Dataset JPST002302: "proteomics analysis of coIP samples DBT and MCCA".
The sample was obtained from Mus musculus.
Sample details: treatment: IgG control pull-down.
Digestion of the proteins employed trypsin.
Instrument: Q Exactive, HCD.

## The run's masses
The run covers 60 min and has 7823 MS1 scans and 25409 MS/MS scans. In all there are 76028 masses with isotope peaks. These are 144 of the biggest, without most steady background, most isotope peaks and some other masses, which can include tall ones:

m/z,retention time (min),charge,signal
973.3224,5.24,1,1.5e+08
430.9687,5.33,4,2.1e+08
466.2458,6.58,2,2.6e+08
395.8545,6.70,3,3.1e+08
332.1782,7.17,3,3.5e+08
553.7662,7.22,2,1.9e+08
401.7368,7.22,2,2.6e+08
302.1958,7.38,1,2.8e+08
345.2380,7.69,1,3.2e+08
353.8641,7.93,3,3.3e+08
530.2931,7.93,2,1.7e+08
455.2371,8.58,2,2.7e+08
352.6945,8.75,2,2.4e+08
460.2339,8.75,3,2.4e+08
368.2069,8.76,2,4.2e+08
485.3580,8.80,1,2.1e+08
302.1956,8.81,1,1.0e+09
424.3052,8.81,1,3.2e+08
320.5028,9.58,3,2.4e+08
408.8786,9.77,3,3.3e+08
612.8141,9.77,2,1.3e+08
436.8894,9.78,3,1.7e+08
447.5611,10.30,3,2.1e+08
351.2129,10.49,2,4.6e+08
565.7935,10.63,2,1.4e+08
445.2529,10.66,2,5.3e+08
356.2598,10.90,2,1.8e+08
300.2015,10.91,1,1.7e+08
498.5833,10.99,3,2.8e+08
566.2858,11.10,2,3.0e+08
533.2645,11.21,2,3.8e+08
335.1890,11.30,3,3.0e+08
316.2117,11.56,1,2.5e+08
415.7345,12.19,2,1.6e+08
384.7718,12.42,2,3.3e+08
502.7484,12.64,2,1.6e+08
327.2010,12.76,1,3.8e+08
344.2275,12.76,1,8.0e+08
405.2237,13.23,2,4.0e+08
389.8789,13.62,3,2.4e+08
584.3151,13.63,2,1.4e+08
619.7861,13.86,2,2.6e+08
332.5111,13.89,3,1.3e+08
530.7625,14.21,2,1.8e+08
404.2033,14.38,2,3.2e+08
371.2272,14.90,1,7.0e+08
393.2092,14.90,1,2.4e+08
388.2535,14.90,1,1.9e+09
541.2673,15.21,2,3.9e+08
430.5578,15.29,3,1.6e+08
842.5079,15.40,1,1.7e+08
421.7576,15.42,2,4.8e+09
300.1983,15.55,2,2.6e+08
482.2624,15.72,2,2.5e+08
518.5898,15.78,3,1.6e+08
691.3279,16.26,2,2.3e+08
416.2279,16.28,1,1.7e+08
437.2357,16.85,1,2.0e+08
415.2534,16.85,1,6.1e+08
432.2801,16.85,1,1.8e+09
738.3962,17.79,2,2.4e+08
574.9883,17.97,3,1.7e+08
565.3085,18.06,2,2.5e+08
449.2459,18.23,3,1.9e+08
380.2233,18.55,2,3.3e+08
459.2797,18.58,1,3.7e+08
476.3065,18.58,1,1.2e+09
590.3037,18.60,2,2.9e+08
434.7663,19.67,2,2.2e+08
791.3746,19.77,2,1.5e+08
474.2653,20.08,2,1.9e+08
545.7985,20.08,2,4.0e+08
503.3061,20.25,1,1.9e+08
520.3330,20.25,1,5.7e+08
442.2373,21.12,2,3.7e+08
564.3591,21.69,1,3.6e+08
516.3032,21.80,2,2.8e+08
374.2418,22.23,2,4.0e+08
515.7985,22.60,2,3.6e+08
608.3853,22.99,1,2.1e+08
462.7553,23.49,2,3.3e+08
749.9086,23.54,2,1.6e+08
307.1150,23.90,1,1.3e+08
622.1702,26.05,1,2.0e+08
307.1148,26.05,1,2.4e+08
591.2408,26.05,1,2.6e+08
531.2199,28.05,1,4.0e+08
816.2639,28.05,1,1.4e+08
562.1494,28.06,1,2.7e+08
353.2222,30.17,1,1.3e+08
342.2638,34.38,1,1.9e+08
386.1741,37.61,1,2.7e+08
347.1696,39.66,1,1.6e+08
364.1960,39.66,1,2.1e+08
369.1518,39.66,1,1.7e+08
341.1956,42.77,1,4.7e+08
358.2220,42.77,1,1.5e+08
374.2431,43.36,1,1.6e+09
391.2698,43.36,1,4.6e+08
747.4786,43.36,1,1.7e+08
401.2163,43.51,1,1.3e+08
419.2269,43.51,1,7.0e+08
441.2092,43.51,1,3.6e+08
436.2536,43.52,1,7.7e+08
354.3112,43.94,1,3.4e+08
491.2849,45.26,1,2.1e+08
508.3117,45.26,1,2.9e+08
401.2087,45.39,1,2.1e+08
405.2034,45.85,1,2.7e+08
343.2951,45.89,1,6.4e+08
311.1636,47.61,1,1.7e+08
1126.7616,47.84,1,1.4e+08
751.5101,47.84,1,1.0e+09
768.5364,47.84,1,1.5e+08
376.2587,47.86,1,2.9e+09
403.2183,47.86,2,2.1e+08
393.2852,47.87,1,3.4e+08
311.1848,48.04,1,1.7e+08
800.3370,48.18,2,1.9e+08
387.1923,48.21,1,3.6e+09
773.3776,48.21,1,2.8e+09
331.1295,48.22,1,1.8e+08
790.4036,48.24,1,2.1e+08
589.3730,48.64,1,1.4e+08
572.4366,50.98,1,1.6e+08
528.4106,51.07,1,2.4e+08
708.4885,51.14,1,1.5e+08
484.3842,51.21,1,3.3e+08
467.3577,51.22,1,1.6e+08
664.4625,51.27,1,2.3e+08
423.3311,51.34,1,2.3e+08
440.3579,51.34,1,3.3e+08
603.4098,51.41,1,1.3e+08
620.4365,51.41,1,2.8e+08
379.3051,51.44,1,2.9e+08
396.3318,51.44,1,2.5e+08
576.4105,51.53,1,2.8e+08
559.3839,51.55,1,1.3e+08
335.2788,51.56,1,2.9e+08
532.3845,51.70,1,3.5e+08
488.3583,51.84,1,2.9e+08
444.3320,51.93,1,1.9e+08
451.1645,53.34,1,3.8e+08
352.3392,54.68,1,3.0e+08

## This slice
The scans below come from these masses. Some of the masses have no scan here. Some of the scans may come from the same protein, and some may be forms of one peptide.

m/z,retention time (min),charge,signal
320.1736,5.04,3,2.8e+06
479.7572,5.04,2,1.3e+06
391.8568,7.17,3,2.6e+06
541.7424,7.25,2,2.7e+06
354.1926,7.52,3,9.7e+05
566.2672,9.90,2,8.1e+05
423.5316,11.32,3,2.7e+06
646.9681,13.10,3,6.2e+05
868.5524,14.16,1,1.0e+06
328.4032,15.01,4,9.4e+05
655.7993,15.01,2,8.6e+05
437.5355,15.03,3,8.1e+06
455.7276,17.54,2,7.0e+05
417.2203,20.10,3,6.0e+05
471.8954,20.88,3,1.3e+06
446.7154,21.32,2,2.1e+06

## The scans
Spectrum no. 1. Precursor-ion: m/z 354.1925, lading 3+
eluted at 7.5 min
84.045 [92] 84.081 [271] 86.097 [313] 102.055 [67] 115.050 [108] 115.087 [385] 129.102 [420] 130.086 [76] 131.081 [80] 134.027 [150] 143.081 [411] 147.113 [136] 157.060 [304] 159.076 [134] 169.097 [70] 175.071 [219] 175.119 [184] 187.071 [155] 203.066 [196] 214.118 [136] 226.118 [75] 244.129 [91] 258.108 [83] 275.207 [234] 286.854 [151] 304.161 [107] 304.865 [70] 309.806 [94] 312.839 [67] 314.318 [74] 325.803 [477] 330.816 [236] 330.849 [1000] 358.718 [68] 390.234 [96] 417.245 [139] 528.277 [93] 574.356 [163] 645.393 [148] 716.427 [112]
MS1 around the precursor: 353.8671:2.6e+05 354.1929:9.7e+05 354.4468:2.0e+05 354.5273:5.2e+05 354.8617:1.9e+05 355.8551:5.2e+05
Proposed peptide: EGSAVTVLER
Confidence in the match: leaning
Marked peaks: 86.097 is imm(L/I), 175.119 is y1, 187.071 is b2, 417.245 is y3, 159.076 is a2, 716.427 is y6, 304.161 is y2, 84.045 is imm(E-H2O), 358.718 is y6 2+, 102.055 is a1

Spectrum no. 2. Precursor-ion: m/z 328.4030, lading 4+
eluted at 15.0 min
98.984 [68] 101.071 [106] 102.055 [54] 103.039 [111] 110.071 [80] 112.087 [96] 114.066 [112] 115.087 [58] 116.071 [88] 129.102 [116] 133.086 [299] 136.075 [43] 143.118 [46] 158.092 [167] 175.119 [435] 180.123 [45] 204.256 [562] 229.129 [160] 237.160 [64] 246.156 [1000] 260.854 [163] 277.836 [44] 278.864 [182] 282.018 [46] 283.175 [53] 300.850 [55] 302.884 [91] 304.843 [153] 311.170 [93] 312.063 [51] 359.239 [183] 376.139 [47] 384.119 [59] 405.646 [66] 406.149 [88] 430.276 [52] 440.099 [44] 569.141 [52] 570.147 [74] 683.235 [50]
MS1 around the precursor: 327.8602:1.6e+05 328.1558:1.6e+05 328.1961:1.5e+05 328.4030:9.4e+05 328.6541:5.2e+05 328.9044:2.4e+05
Proposed peptide: KEEELQAALAR + an iron(III) ion in place of three protons (+52.911 Da) (site open)
Confidence in the match: fairly confident
Marked peaks: 246.156 is y2, 175.119 is y1, 359.239 is y3, 158.092 is y1-NH3, 229.129 is y2-NH3, 101.071 is imm(Q), 112.087 is imm(R-NH3), 405.646 is b6 2+, 102.055 is imm(E), 430.276 is y4, 569.141 is b4, 180.123 is y3 2+, 440.099 is b3

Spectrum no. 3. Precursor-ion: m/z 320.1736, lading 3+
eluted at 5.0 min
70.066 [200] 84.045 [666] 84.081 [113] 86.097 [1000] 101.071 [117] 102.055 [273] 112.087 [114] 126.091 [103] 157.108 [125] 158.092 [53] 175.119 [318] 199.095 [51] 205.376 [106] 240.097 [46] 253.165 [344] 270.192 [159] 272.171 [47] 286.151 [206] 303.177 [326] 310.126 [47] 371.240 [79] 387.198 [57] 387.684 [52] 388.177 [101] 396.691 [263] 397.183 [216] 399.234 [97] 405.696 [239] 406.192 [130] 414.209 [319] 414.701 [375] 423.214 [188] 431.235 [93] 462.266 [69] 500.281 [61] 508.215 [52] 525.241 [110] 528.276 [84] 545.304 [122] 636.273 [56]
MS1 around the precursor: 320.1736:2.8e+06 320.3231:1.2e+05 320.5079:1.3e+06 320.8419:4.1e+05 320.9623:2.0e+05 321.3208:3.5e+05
Proposed peptide: LREEQQR
Confidence in the match: confident
Marked peaks: 86.097 is imm(L/I), 84.045 is imm(E-H2O), 414.701 is y6-NH3 2+, 253.165 is b2-NH3, 303.177 is y2, 414.209 is y3-NH3, 175.119 is y1, 102.055 is imm(E), 286.151 is y2-NH3, 423.214 is y6 2+, 270.192 is b2, 157.108 is y1-H2O, 101.071 is imm(Q), 112.087 is imm(R-NH3), 399.234 is b3, 431.235 is y3, 528.276 is b4, 371.240 is a3, 500.281 is a4, 158.092 is y1-NH3

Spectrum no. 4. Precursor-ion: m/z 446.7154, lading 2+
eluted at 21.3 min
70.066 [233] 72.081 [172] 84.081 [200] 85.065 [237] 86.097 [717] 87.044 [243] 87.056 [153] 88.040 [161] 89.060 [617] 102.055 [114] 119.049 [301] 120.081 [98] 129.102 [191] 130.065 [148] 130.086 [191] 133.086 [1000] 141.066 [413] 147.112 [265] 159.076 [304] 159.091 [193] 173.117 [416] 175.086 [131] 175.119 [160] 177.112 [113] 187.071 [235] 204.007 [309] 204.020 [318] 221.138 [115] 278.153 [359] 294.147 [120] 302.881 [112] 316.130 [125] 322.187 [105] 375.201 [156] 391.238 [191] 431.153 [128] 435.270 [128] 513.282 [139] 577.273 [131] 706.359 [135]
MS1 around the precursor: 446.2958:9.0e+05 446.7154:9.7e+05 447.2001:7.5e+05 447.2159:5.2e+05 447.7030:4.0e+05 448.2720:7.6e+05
Proposed peptide: ADEWLMK
Confidence in the match: fairly confident
Marked peaks: 86.097 is imm(L/I), 278.153 is y2, 159.076 is a2, 147.112 is y1, 187.071 is b2, 84.081 is imm(K-NH3), 159.091 is imm(W), 391.238 is y3, 129.102 is y1-H2O, 130.086 is y1-NH3, 88.040 is imm(D), 706.359 is y5, 431.153 is internal DEW, 102.055 is imm(E)

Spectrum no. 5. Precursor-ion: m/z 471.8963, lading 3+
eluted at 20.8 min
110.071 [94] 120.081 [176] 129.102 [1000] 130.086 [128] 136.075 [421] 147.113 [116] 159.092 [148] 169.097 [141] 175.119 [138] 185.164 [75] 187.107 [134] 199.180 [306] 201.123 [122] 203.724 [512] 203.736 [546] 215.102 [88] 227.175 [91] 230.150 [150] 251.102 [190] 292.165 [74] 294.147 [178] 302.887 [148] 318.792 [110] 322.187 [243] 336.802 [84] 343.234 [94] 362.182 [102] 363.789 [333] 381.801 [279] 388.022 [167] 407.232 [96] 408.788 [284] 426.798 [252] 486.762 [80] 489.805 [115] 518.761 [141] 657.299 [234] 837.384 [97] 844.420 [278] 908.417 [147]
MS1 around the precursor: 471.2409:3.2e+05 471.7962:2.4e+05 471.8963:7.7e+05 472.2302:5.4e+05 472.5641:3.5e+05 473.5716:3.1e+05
Proposed peptide: VDYKADEWLM[+15.9949]K
Confidence in the match: confident
Marked peaks: 129.102 is y1-H2O, 136.075 is imm(Y), 844.420 is y7-CH4SO, 294.147 is y2, 230.150 is y2-CH4SO, 159.092 is imm(W), 908.417 is y7, 518.761 is y8 2+, 187.107 is a2, 130.086 is y1-NH3, 147.113 is y1, 837.384 is y6, 407.232 is y3, 343.234 is y3-CH4SO, 215.102 is b2, 486.762 is y8-CH4SO 2+

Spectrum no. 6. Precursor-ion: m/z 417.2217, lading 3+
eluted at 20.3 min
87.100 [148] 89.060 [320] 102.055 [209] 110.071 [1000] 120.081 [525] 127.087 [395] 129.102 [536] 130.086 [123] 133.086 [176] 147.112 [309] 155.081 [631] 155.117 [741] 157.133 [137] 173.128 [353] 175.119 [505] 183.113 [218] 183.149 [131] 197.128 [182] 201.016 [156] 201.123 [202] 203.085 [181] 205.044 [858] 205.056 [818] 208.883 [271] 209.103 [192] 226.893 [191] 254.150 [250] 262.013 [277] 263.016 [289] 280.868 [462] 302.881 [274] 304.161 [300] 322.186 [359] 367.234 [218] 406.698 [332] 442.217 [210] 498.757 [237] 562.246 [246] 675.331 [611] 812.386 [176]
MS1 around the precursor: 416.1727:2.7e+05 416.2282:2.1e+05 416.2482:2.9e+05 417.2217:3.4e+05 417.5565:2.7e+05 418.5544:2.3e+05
Proposed peptide: [+26.0157]-AGVLAHLEEER
Confidence in the match: fairly confident
Marked peaks: 110.071 is imm(H), 155.081 is b2, 675.331 is y5, 175.119 is y1, 127.087 is a2, 322.186 is internal LAH, 406.698 is y6 2+, 304.161 is y2, 254.150 is b3, 562.246 is y4, 498.757 is y8 2+, 367.234 is b4, 442.217 is y7 2+, 102.055 is imm(E), 812.386 is y6

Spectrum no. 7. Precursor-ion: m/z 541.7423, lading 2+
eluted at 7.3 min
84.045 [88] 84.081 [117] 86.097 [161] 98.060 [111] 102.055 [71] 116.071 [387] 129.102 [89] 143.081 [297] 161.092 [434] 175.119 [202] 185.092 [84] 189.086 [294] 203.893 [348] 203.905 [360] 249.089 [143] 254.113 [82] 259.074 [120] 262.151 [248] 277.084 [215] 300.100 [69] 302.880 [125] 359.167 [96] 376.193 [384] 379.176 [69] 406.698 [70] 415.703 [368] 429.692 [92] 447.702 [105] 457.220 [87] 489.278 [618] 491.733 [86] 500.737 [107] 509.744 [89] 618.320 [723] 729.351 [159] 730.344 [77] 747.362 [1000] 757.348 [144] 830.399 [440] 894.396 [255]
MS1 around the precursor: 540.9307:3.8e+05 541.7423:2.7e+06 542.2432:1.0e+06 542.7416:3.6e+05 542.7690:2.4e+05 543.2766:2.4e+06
Proposed peptide: STM[+15.9949]Q[+0.9840]ELNSR
Confidence in the match: confident
Marked peaks: 747.362 is y6, 618.320 is y5, 489.278 is y4, 830.399 is y7-CH4SO, 161.092 is a2, 376.193 is y3, 415.703 is y7-CH4SO 2+, 189.086 is b2, 894.396 is y7, 262.151 is y2, 277.084 is internal M[+15.9949]Q[+0.9840], 175.119 is y1, 86.097 is imm(L/I), 729.351 is y6-H2O, 249.089 is internal TM[+15.9949], 447.702 is y7 2+, 359.167 is y3-NH3, 509.744 is parent-CH4SO 2+, 84.045 is imm(E-H2O), 102.055 is imm(E)

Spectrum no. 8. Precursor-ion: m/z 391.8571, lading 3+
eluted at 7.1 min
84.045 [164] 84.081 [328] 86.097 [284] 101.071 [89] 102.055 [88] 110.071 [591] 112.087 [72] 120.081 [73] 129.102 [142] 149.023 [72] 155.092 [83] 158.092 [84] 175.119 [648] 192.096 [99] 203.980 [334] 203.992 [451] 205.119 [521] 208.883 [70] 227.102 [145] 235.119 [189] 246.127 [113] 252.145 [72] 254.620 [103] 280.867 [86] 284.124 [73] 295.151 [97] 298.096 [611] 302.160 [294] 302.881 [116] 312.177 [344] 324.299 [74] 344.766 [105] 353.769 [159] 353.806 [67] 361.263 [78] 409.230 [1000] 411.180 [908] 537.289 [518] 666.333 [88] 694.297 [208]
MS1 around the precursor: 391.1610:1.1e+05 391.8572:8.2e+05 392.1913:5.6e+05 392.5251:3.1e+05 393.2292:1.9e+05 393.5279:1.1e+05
Proposed peptide: HC[+57.0215]LPEGAPHR
Confidence in the match: confident
Marked peaks: 409.230 is y3, 411.180 is b3, 175.119 is y1, 298.096 is b2, 110.071 is imm(H), 205.119 is y3 2+, 537.289 is y5, 312.177 is y2, 86.097 is imm(L/I), 694.297 is b6, 235.119 is internal PH, 84.045 is imm(E-H2O), 227.102 is internal PE, 254.620 is b4 2+, 295.151 is y2-NH3, 102.055 is imm(E), 666.333 is y6, 158.092 is y1-NH3, 284.124 is internal PEG, 112.087 is imm(R-NH3)

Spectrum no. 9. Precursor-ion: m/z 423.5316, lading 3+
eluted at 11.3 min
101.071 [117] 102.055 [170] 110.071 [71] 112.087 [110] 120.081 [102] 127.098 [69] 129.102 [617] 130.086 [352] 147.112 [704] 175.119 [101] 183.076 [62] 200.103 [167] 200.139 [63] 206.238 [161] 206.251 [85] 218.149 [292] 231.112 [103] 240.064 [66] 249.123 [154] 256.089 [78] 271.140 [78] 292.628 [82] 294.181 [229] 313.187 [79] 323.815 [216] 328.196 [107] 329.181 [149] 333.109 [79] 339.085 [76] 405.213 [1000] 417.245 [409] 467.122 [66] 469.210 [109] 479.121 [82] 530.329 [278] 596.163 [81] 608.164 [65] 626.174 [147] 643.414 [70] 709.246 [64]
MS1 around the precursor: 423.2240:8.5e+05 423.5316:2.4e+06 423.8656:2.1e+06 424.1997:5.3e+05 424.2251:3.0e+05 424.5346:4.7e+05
Proposed peptide: ASREEILAQAK with an iron(III) ion in place of three protons (+52.911 Da) (unlocalised)
Confidence in the match: fairly confident
Marked peaks: 147.112 is y1, 129.102 is y1-H2O, 417.245 is y4, 130.086 is y1-NH3, 218.149 is y2, 530.329 is y5, 102.055 is imm(E), 329.181 is y3-NH3, 626.174 is b5, 101.071 is imm(Q), 112.087 is imm(R-NH3), 328.196 is y3-H2O, 479.121 is b4-H2O, 313.187 is internal LAQ, 271.140 is internal AQA, 643.414 is y6, 240.064 is b4-H2O 2+, 608.164 is b5-H2O, 200.139 is y2-H2O

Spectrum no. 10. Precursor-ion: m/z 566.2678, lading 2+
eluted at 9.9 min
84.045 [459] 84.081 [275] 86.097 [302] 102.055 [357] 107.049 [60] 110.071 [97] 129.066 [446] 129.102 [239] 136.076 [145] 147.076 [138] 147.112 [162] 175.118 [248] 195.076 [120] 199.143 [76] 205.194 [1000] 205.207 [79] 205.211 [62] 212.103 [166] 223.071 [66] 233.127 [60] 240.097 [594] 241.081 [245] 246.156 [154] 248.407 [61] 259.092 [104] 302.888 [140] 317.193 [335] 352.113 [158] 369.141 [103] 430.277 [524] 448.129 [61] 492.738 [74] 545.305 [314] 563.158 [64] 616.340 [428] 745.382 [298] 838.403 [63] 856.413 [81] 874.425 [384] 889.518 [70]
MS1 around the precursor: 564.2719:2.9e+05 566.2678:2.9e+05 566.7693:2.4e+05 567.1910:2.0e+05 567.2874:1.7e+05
Proposed peptide: EQEEADIAAR
Confidence in the match: confident
Marked peaks: 240.097 is b2-H2O, 430.277 is y4, 84.045 is imm(E-H2O), 616.340 is y6, 874.425 is y8, 102.055 is a1, 317.193 is y3, 545.305 is y5, 86.097 is imm(L/I), 745.382 is y7, 175.118 is y1, 241.081 is b2-NH3, 246.156 is y2, 259.092 is internal EE, 369.141 is b3-H2O, 856.413 is y8-H2O, 492.738 is y9-H2O 2+

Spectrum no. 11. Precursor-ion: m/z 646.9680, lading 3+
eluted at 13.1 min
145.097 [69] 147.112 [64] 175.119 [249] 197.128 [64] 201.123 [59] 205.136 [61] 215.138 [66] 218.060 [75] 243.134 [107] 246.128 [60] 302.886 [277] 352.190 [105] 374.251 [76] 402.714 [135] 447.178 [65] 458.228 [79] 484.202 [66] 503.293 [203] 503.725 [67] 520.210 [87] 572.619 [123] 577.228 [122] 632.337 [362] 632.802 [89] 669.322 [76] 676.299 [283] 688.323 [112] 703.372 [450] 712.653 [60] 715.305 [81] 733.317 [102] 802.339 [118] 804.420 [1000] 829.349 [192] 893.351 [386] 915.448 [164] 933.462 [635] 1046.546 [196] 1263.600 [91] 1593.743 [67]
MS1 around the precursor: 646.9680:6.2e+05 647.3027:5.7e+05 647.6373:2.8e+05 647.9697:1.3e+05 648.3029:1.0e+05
Proposed peptide: KM[+15.9949]EDGVGC[+57.0215]LETAEEAKR
Confidence in the match: confident
Marked peaks: 804.420 is y7, 933.462 is y8, 703.372 is y6, 893.351 is b8, 632.337 is y5, 676.299 is b6, 175.119 is y1, 503.293 is y4, 1046.546 is y9, 829.349 is b8-CH4SO, 915.448 is y8-H2O, 402.714 is y7 2+, 577.228 is b5, 243.134 is internal LE, 352.190 is y6 2+, 733.317 is b7, 1263.600 is y11, 520.210 is b4, 715.305 is b7-H2O, 458.228 is y8-H2O 2+, 374.251 is y3, 669.322 is b7-CH4SO, 218.060 is internal GC[+57.0215], 503.725 is b9 2+, 215.138 is internal LE-CO, 447.178 is b8 2+

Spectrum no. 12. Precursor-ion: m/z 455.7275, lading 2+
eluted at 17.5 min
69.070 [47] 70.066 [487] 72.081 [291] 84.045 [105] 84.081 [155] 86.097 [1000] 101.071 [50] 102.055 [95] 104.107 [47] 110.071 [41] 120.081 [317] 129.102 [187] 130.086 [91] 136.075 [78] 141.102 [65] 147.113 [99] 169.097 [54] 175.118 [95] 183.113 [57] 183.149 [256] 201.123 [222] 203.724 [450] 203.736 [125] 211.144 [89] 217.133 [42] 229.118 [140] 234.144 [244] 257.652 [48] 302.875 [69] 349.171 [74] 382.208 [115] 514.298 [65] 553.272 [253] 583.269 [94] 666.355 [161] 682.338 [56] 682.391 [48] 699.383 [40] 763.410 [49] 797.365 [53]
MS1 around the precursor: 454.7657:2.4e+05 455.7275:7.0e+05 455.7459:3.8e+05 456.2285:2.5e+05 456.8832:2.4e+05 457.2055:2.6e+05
Proposed peptide: IDVSFN[+0.9840]SK
Confidence in the match: confident
Marked peaks: 86.097 is imm(L/I), 120.081 is imm(F), 72.081 is imm(V), 234.144 is y2, 201.123 is a2, 129.102 is y1-H2O, 84.081 is imm(K-NH3), 229.118 is b2, 147.113 is y1, 583.269 is y5, 130.086 is y1-NH3, 349.171 is y3, 682.338 is y6, 797.365 is y7

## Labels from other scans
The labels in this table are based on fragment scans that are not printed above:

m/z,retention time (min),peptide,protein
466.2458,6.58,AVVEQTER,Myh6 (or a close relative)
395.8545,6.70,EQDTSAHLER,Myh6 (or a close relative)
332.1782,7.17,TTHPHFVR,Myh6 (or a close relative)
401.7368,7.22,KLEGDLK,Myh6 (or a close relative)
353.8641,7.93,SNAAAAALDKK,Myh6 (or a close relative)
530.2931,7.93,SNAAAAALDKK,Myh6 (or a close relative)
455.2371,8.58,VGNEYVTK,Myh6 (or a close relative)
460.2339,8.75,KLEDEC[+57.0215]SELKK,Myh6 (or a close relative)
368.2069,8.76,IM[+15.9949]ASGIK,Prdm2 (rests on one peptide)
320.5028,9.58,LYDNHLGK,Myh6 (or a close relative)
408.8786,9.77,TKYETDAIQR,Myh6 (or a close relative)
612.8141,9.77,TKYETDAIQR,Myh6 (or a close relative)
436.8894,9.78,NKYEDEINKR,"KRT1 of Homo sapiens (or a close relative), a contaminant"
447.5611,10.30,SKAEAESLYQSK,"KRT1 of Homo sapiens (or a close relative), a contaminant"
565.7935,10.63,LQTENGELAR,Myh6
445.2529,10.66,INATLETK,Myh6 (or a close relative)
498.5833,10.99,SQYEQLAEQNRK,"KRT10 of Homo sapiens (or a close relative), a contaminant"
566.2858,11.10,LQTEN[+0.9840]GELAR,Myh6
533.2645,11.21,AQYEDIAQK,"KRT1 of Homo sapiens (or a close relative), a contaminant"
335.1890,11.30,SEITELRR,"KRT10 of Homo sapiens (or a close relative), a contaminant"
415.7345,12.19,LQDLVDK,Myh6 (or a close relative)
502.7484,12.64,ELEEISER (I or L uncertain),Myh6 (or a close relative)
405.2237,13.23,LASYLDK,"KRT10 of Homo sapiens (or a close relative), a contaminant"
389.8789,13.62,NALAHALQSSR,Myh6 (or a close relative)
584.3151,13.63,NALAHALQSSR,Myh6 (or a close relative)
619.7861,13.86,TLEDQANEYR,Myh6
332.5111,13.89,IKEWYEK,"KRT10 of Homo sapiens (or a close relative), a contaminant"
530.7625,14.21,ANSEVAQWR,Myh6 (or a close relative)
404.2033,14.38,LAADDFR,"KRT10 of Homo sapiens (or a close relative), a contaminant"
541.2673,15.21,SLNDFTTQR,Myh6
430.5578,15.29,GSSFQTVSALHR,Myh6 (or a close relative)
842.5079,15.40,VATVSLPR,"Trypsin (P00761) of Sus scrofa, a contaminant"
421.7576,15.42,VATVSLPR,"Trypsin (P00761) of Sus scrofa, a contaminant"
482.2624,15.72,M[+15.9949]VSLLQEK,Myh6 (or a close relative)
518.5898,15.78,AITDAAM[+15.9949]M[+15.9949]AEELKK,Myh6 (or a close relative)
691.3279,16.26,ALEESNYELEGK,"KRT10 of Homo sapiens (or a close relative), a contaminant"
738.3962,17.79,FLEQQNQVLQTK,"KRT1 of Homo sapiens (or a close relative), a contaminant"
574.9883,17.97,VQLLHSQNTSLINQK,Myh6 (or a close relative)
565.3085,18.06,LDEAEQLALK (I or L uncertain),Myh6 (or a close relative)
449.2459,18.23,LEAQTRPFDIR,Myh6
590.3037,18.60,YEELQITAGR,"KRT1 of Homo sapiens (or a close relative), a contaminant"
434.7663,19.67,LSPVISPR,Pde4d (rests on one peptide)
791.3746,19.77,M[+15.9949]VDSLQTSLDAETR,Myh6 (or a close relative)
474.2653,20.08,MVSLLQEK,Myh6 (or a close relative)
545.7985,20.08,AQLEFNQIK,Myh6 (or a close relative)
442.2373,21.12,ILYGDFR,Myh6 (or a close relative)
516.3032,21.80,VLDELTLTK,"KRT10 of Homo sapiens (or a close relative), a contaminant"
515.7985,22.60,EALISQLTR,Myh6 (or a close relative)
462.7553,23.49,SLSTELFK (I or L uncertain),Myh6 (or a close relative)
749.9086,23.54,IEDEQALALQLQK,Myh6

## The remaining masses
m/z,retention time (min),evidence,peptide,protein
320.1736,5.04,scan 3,LREEQQR,Plec (or a close relative)
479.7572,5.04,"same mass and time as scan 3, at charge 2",LREEQQR,Plec (or a close relative)
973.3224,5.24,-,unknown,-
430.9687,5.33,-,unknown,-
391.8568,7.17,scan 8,HC[+57.0215]LPEGAPHR,Nid2
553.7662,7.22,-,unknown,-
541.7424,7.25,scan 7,STM[+15.9949]Q[+0.9840]ELNSR,"KRT9 of Homo sapiens (or a close relative), a contaminant"
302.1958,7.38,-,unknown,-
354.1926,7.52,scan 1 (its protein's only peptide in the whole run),EGSAVTVLER (uncertain),"Lmo2, if the peptide is right (rests on one peptide)"
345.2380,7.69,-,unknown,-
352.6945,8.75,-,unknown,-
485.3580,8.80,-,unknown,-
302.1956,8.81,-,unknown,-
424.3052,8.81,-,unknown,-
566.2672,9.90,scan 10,EQEEADIAAR,Sorbs1
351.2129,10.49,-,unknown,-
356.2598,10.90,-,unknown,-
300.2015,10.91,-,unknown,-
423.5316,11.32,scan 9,ASREEILAQAK with an iron(III) ion in place of three protons (+52.911 Da); the site is not settled,Myh9
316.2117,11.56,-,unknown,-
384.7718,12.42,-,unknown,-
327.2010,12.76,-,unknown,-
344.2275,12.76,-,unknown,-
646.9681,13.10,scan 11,KM[+15.9949]EDGVGC[+57.0215]LETAEEAKR,Myh9
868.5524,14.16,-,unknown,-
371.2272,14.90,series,"likely a PEG-type polymer or detergent, one of a series with steps of C2H4O",-
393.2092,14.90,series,"likely a PEG-type polymer or detergent, one of a series with steps of C2H4O",-
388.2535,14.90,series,"likely a PEG-type polymer or detergent, one of a series with steps of C2H4O",-
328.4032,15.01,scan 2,KEEELQAALAR with an iron(III) ion in place of three protons (+52.911 Da) (unlocalised),Myh9 (or a close relative)
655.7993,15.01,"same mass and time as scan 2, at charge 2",KEEELQAALAR with an iron(III) ion in place of three protons (+52.911 Da) (unlocalised),Myh9 (or a close relative)
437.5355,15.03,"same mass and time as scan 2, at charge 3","KEEELQAALAR and an iron(III) ion in place of three protons (+52.911 Da), position not fixed by the fragments",Myh9 (or a close relative)
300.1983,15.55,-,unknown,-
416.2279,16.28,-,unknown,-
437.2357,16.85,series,"likely a PEG-type polymer or detergent, one of a series with steps of C2H4O",-
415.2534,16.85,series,"likely a PEG-type polymer or detergent, one of a series with steps of C2H4O",-
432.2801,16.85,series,"likely a PEG-type polymer or detergent, one of a series with steps of C2H4O",-
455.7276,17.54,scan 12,IDVSFN[+0.9840]SK,Nid2
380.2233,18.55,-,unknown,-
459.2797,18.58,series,"likely a PEG-type polymer or detergent, one of a series with steps of C2H4O",-
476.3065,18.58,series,"likely a PEG-type polymer or detergent, one of a series with steps of C2H4O",-
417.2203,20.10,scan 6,[+26.0157]-AGVLAHLEEER,Myh9 (or a close relative)
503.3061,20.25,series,"likely a PEG-type polymer or detergent, one of a series with steps of C2H4O",-
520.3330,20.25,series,"likely a PEG-type polymer or detergent, one of a series with steps of C2H4O",-
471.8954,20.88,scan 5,VDYKADEWLM[+15.9949]K,Myh9 (or a close relative)
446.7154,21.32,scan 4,ADEWLMK,Myh9 (or a close relative)
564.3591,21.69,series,"likely a PEG-type polymer or detergent, one of a series with steps of C2H4O",-
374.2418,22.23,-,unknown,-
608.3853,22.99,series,"likely a PEG-type polymer or detergent, one of a series with steps of C2H4O",-
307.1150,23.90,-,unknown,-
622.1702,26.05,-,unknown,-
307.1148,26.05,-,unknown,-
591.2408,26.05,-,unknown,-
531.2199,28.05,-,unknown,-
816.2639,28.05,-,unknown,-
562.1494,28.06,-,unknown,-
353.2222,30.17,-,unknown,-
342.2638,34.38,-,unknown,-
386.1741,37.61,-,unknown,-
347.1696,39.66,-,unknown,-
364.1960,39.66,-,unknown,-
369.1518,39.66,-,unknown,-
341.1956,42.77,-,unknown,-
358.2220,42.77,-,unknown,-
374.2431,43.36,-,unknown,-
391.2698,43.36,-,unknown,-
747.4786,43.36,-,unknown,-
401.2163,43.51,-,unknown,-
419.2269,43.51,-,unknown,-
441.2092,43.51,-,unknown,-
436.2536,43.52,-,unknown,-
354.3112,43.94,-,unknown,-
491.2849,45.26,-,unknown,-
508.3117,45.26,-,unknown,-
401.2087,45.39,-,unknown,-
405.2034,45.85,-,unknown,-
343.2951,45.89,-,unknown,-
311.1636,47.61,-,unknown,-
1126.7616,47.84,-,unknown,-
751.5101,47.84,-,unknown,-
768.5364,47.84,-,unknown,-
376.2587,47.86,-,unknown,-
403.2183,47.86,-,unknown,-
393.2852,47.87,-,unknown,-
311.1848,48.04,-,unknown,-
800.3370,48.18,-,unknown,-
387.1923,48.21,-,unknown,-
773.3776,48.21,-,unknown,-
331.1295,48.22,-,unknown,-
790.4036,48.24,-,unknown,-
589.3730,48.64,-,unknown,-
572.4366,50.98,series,"likely a PEG-type polymer or detergent, one of a series with steps of C2H4O",-
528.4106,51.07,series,"likely a PEG-type polymer or detergent, one of a series with steps of C2H4O",-
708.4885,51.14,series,"likely a PEG-type polymer or detergent, one of a series with steps of C2H4O",-
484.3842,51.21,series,"likely a PEG-type polymer or detergent, one of a series with steps of C2H4O",-
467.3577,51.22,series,"likely a PEG-type polymer or detergent, one of a series with steps of C2H4O",-
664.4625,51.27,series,"likely a PEG-type polymer or detergent, one of a series with steps of C2H4O",-
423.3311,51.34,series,"likely a PEG-type polymer or detergent, one of a series with steps of C2H4O",-
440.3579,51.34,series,"likely a PEG-type polymer or detergent, one of a series with steps of C2H4O",-
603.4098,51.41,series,"likely a PEG-type polymer or detergent, one of a series with steps of C2H4O",-
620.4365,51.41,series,"likely a PEG-type polymer or detergent, one of a series with steps of C2H4O",-
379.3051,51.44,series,"likely a PEG-type polymer or detergent, one of a series with steps of C2H4O",-
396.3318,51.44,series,"likely a PEG-type polymer or detergent, one of a series with steps of C2H4O",-
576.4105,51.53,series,"likely a PEG-type polymer or detergent, one of a series with steps of C2H4O",-
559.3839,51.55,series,"likely a PEG-type polymer or detergent, one of a series with steps of C2H4O",-
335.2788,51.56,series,"likely a PEG-type polymer or detergent, one of a series with steps of C2H4O",-
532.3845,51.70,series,"likely a PEG-type polymer or detergent, one of a series with steps of C2H4O",-
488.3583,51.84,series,"likely a PEG-type polymer or detergent, one of a series with steps of C2H4O",-
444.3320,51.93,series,"likely a PEG-type polymer or detergent, one of a series with steps of C2H4O",-
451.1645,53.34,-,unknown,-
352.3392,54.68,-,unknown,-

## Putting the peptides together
- Scans 2, 4, 5, 6, 9 and 11: 6 peptides of Myosin-9 (Myh9, Q8VDD5). These scans cover residues 577-587, 765-775, 1081-1091, 1372-1388 and 1659-1669 of its 1960 residues. 4 of the peptides could also come from a close relative.
- Scans 8 and 12: 2 peptides of Nidogen-2 (Nid2, O88322). These scans cover residues 342-349 and 545-554 of its 1403 residues.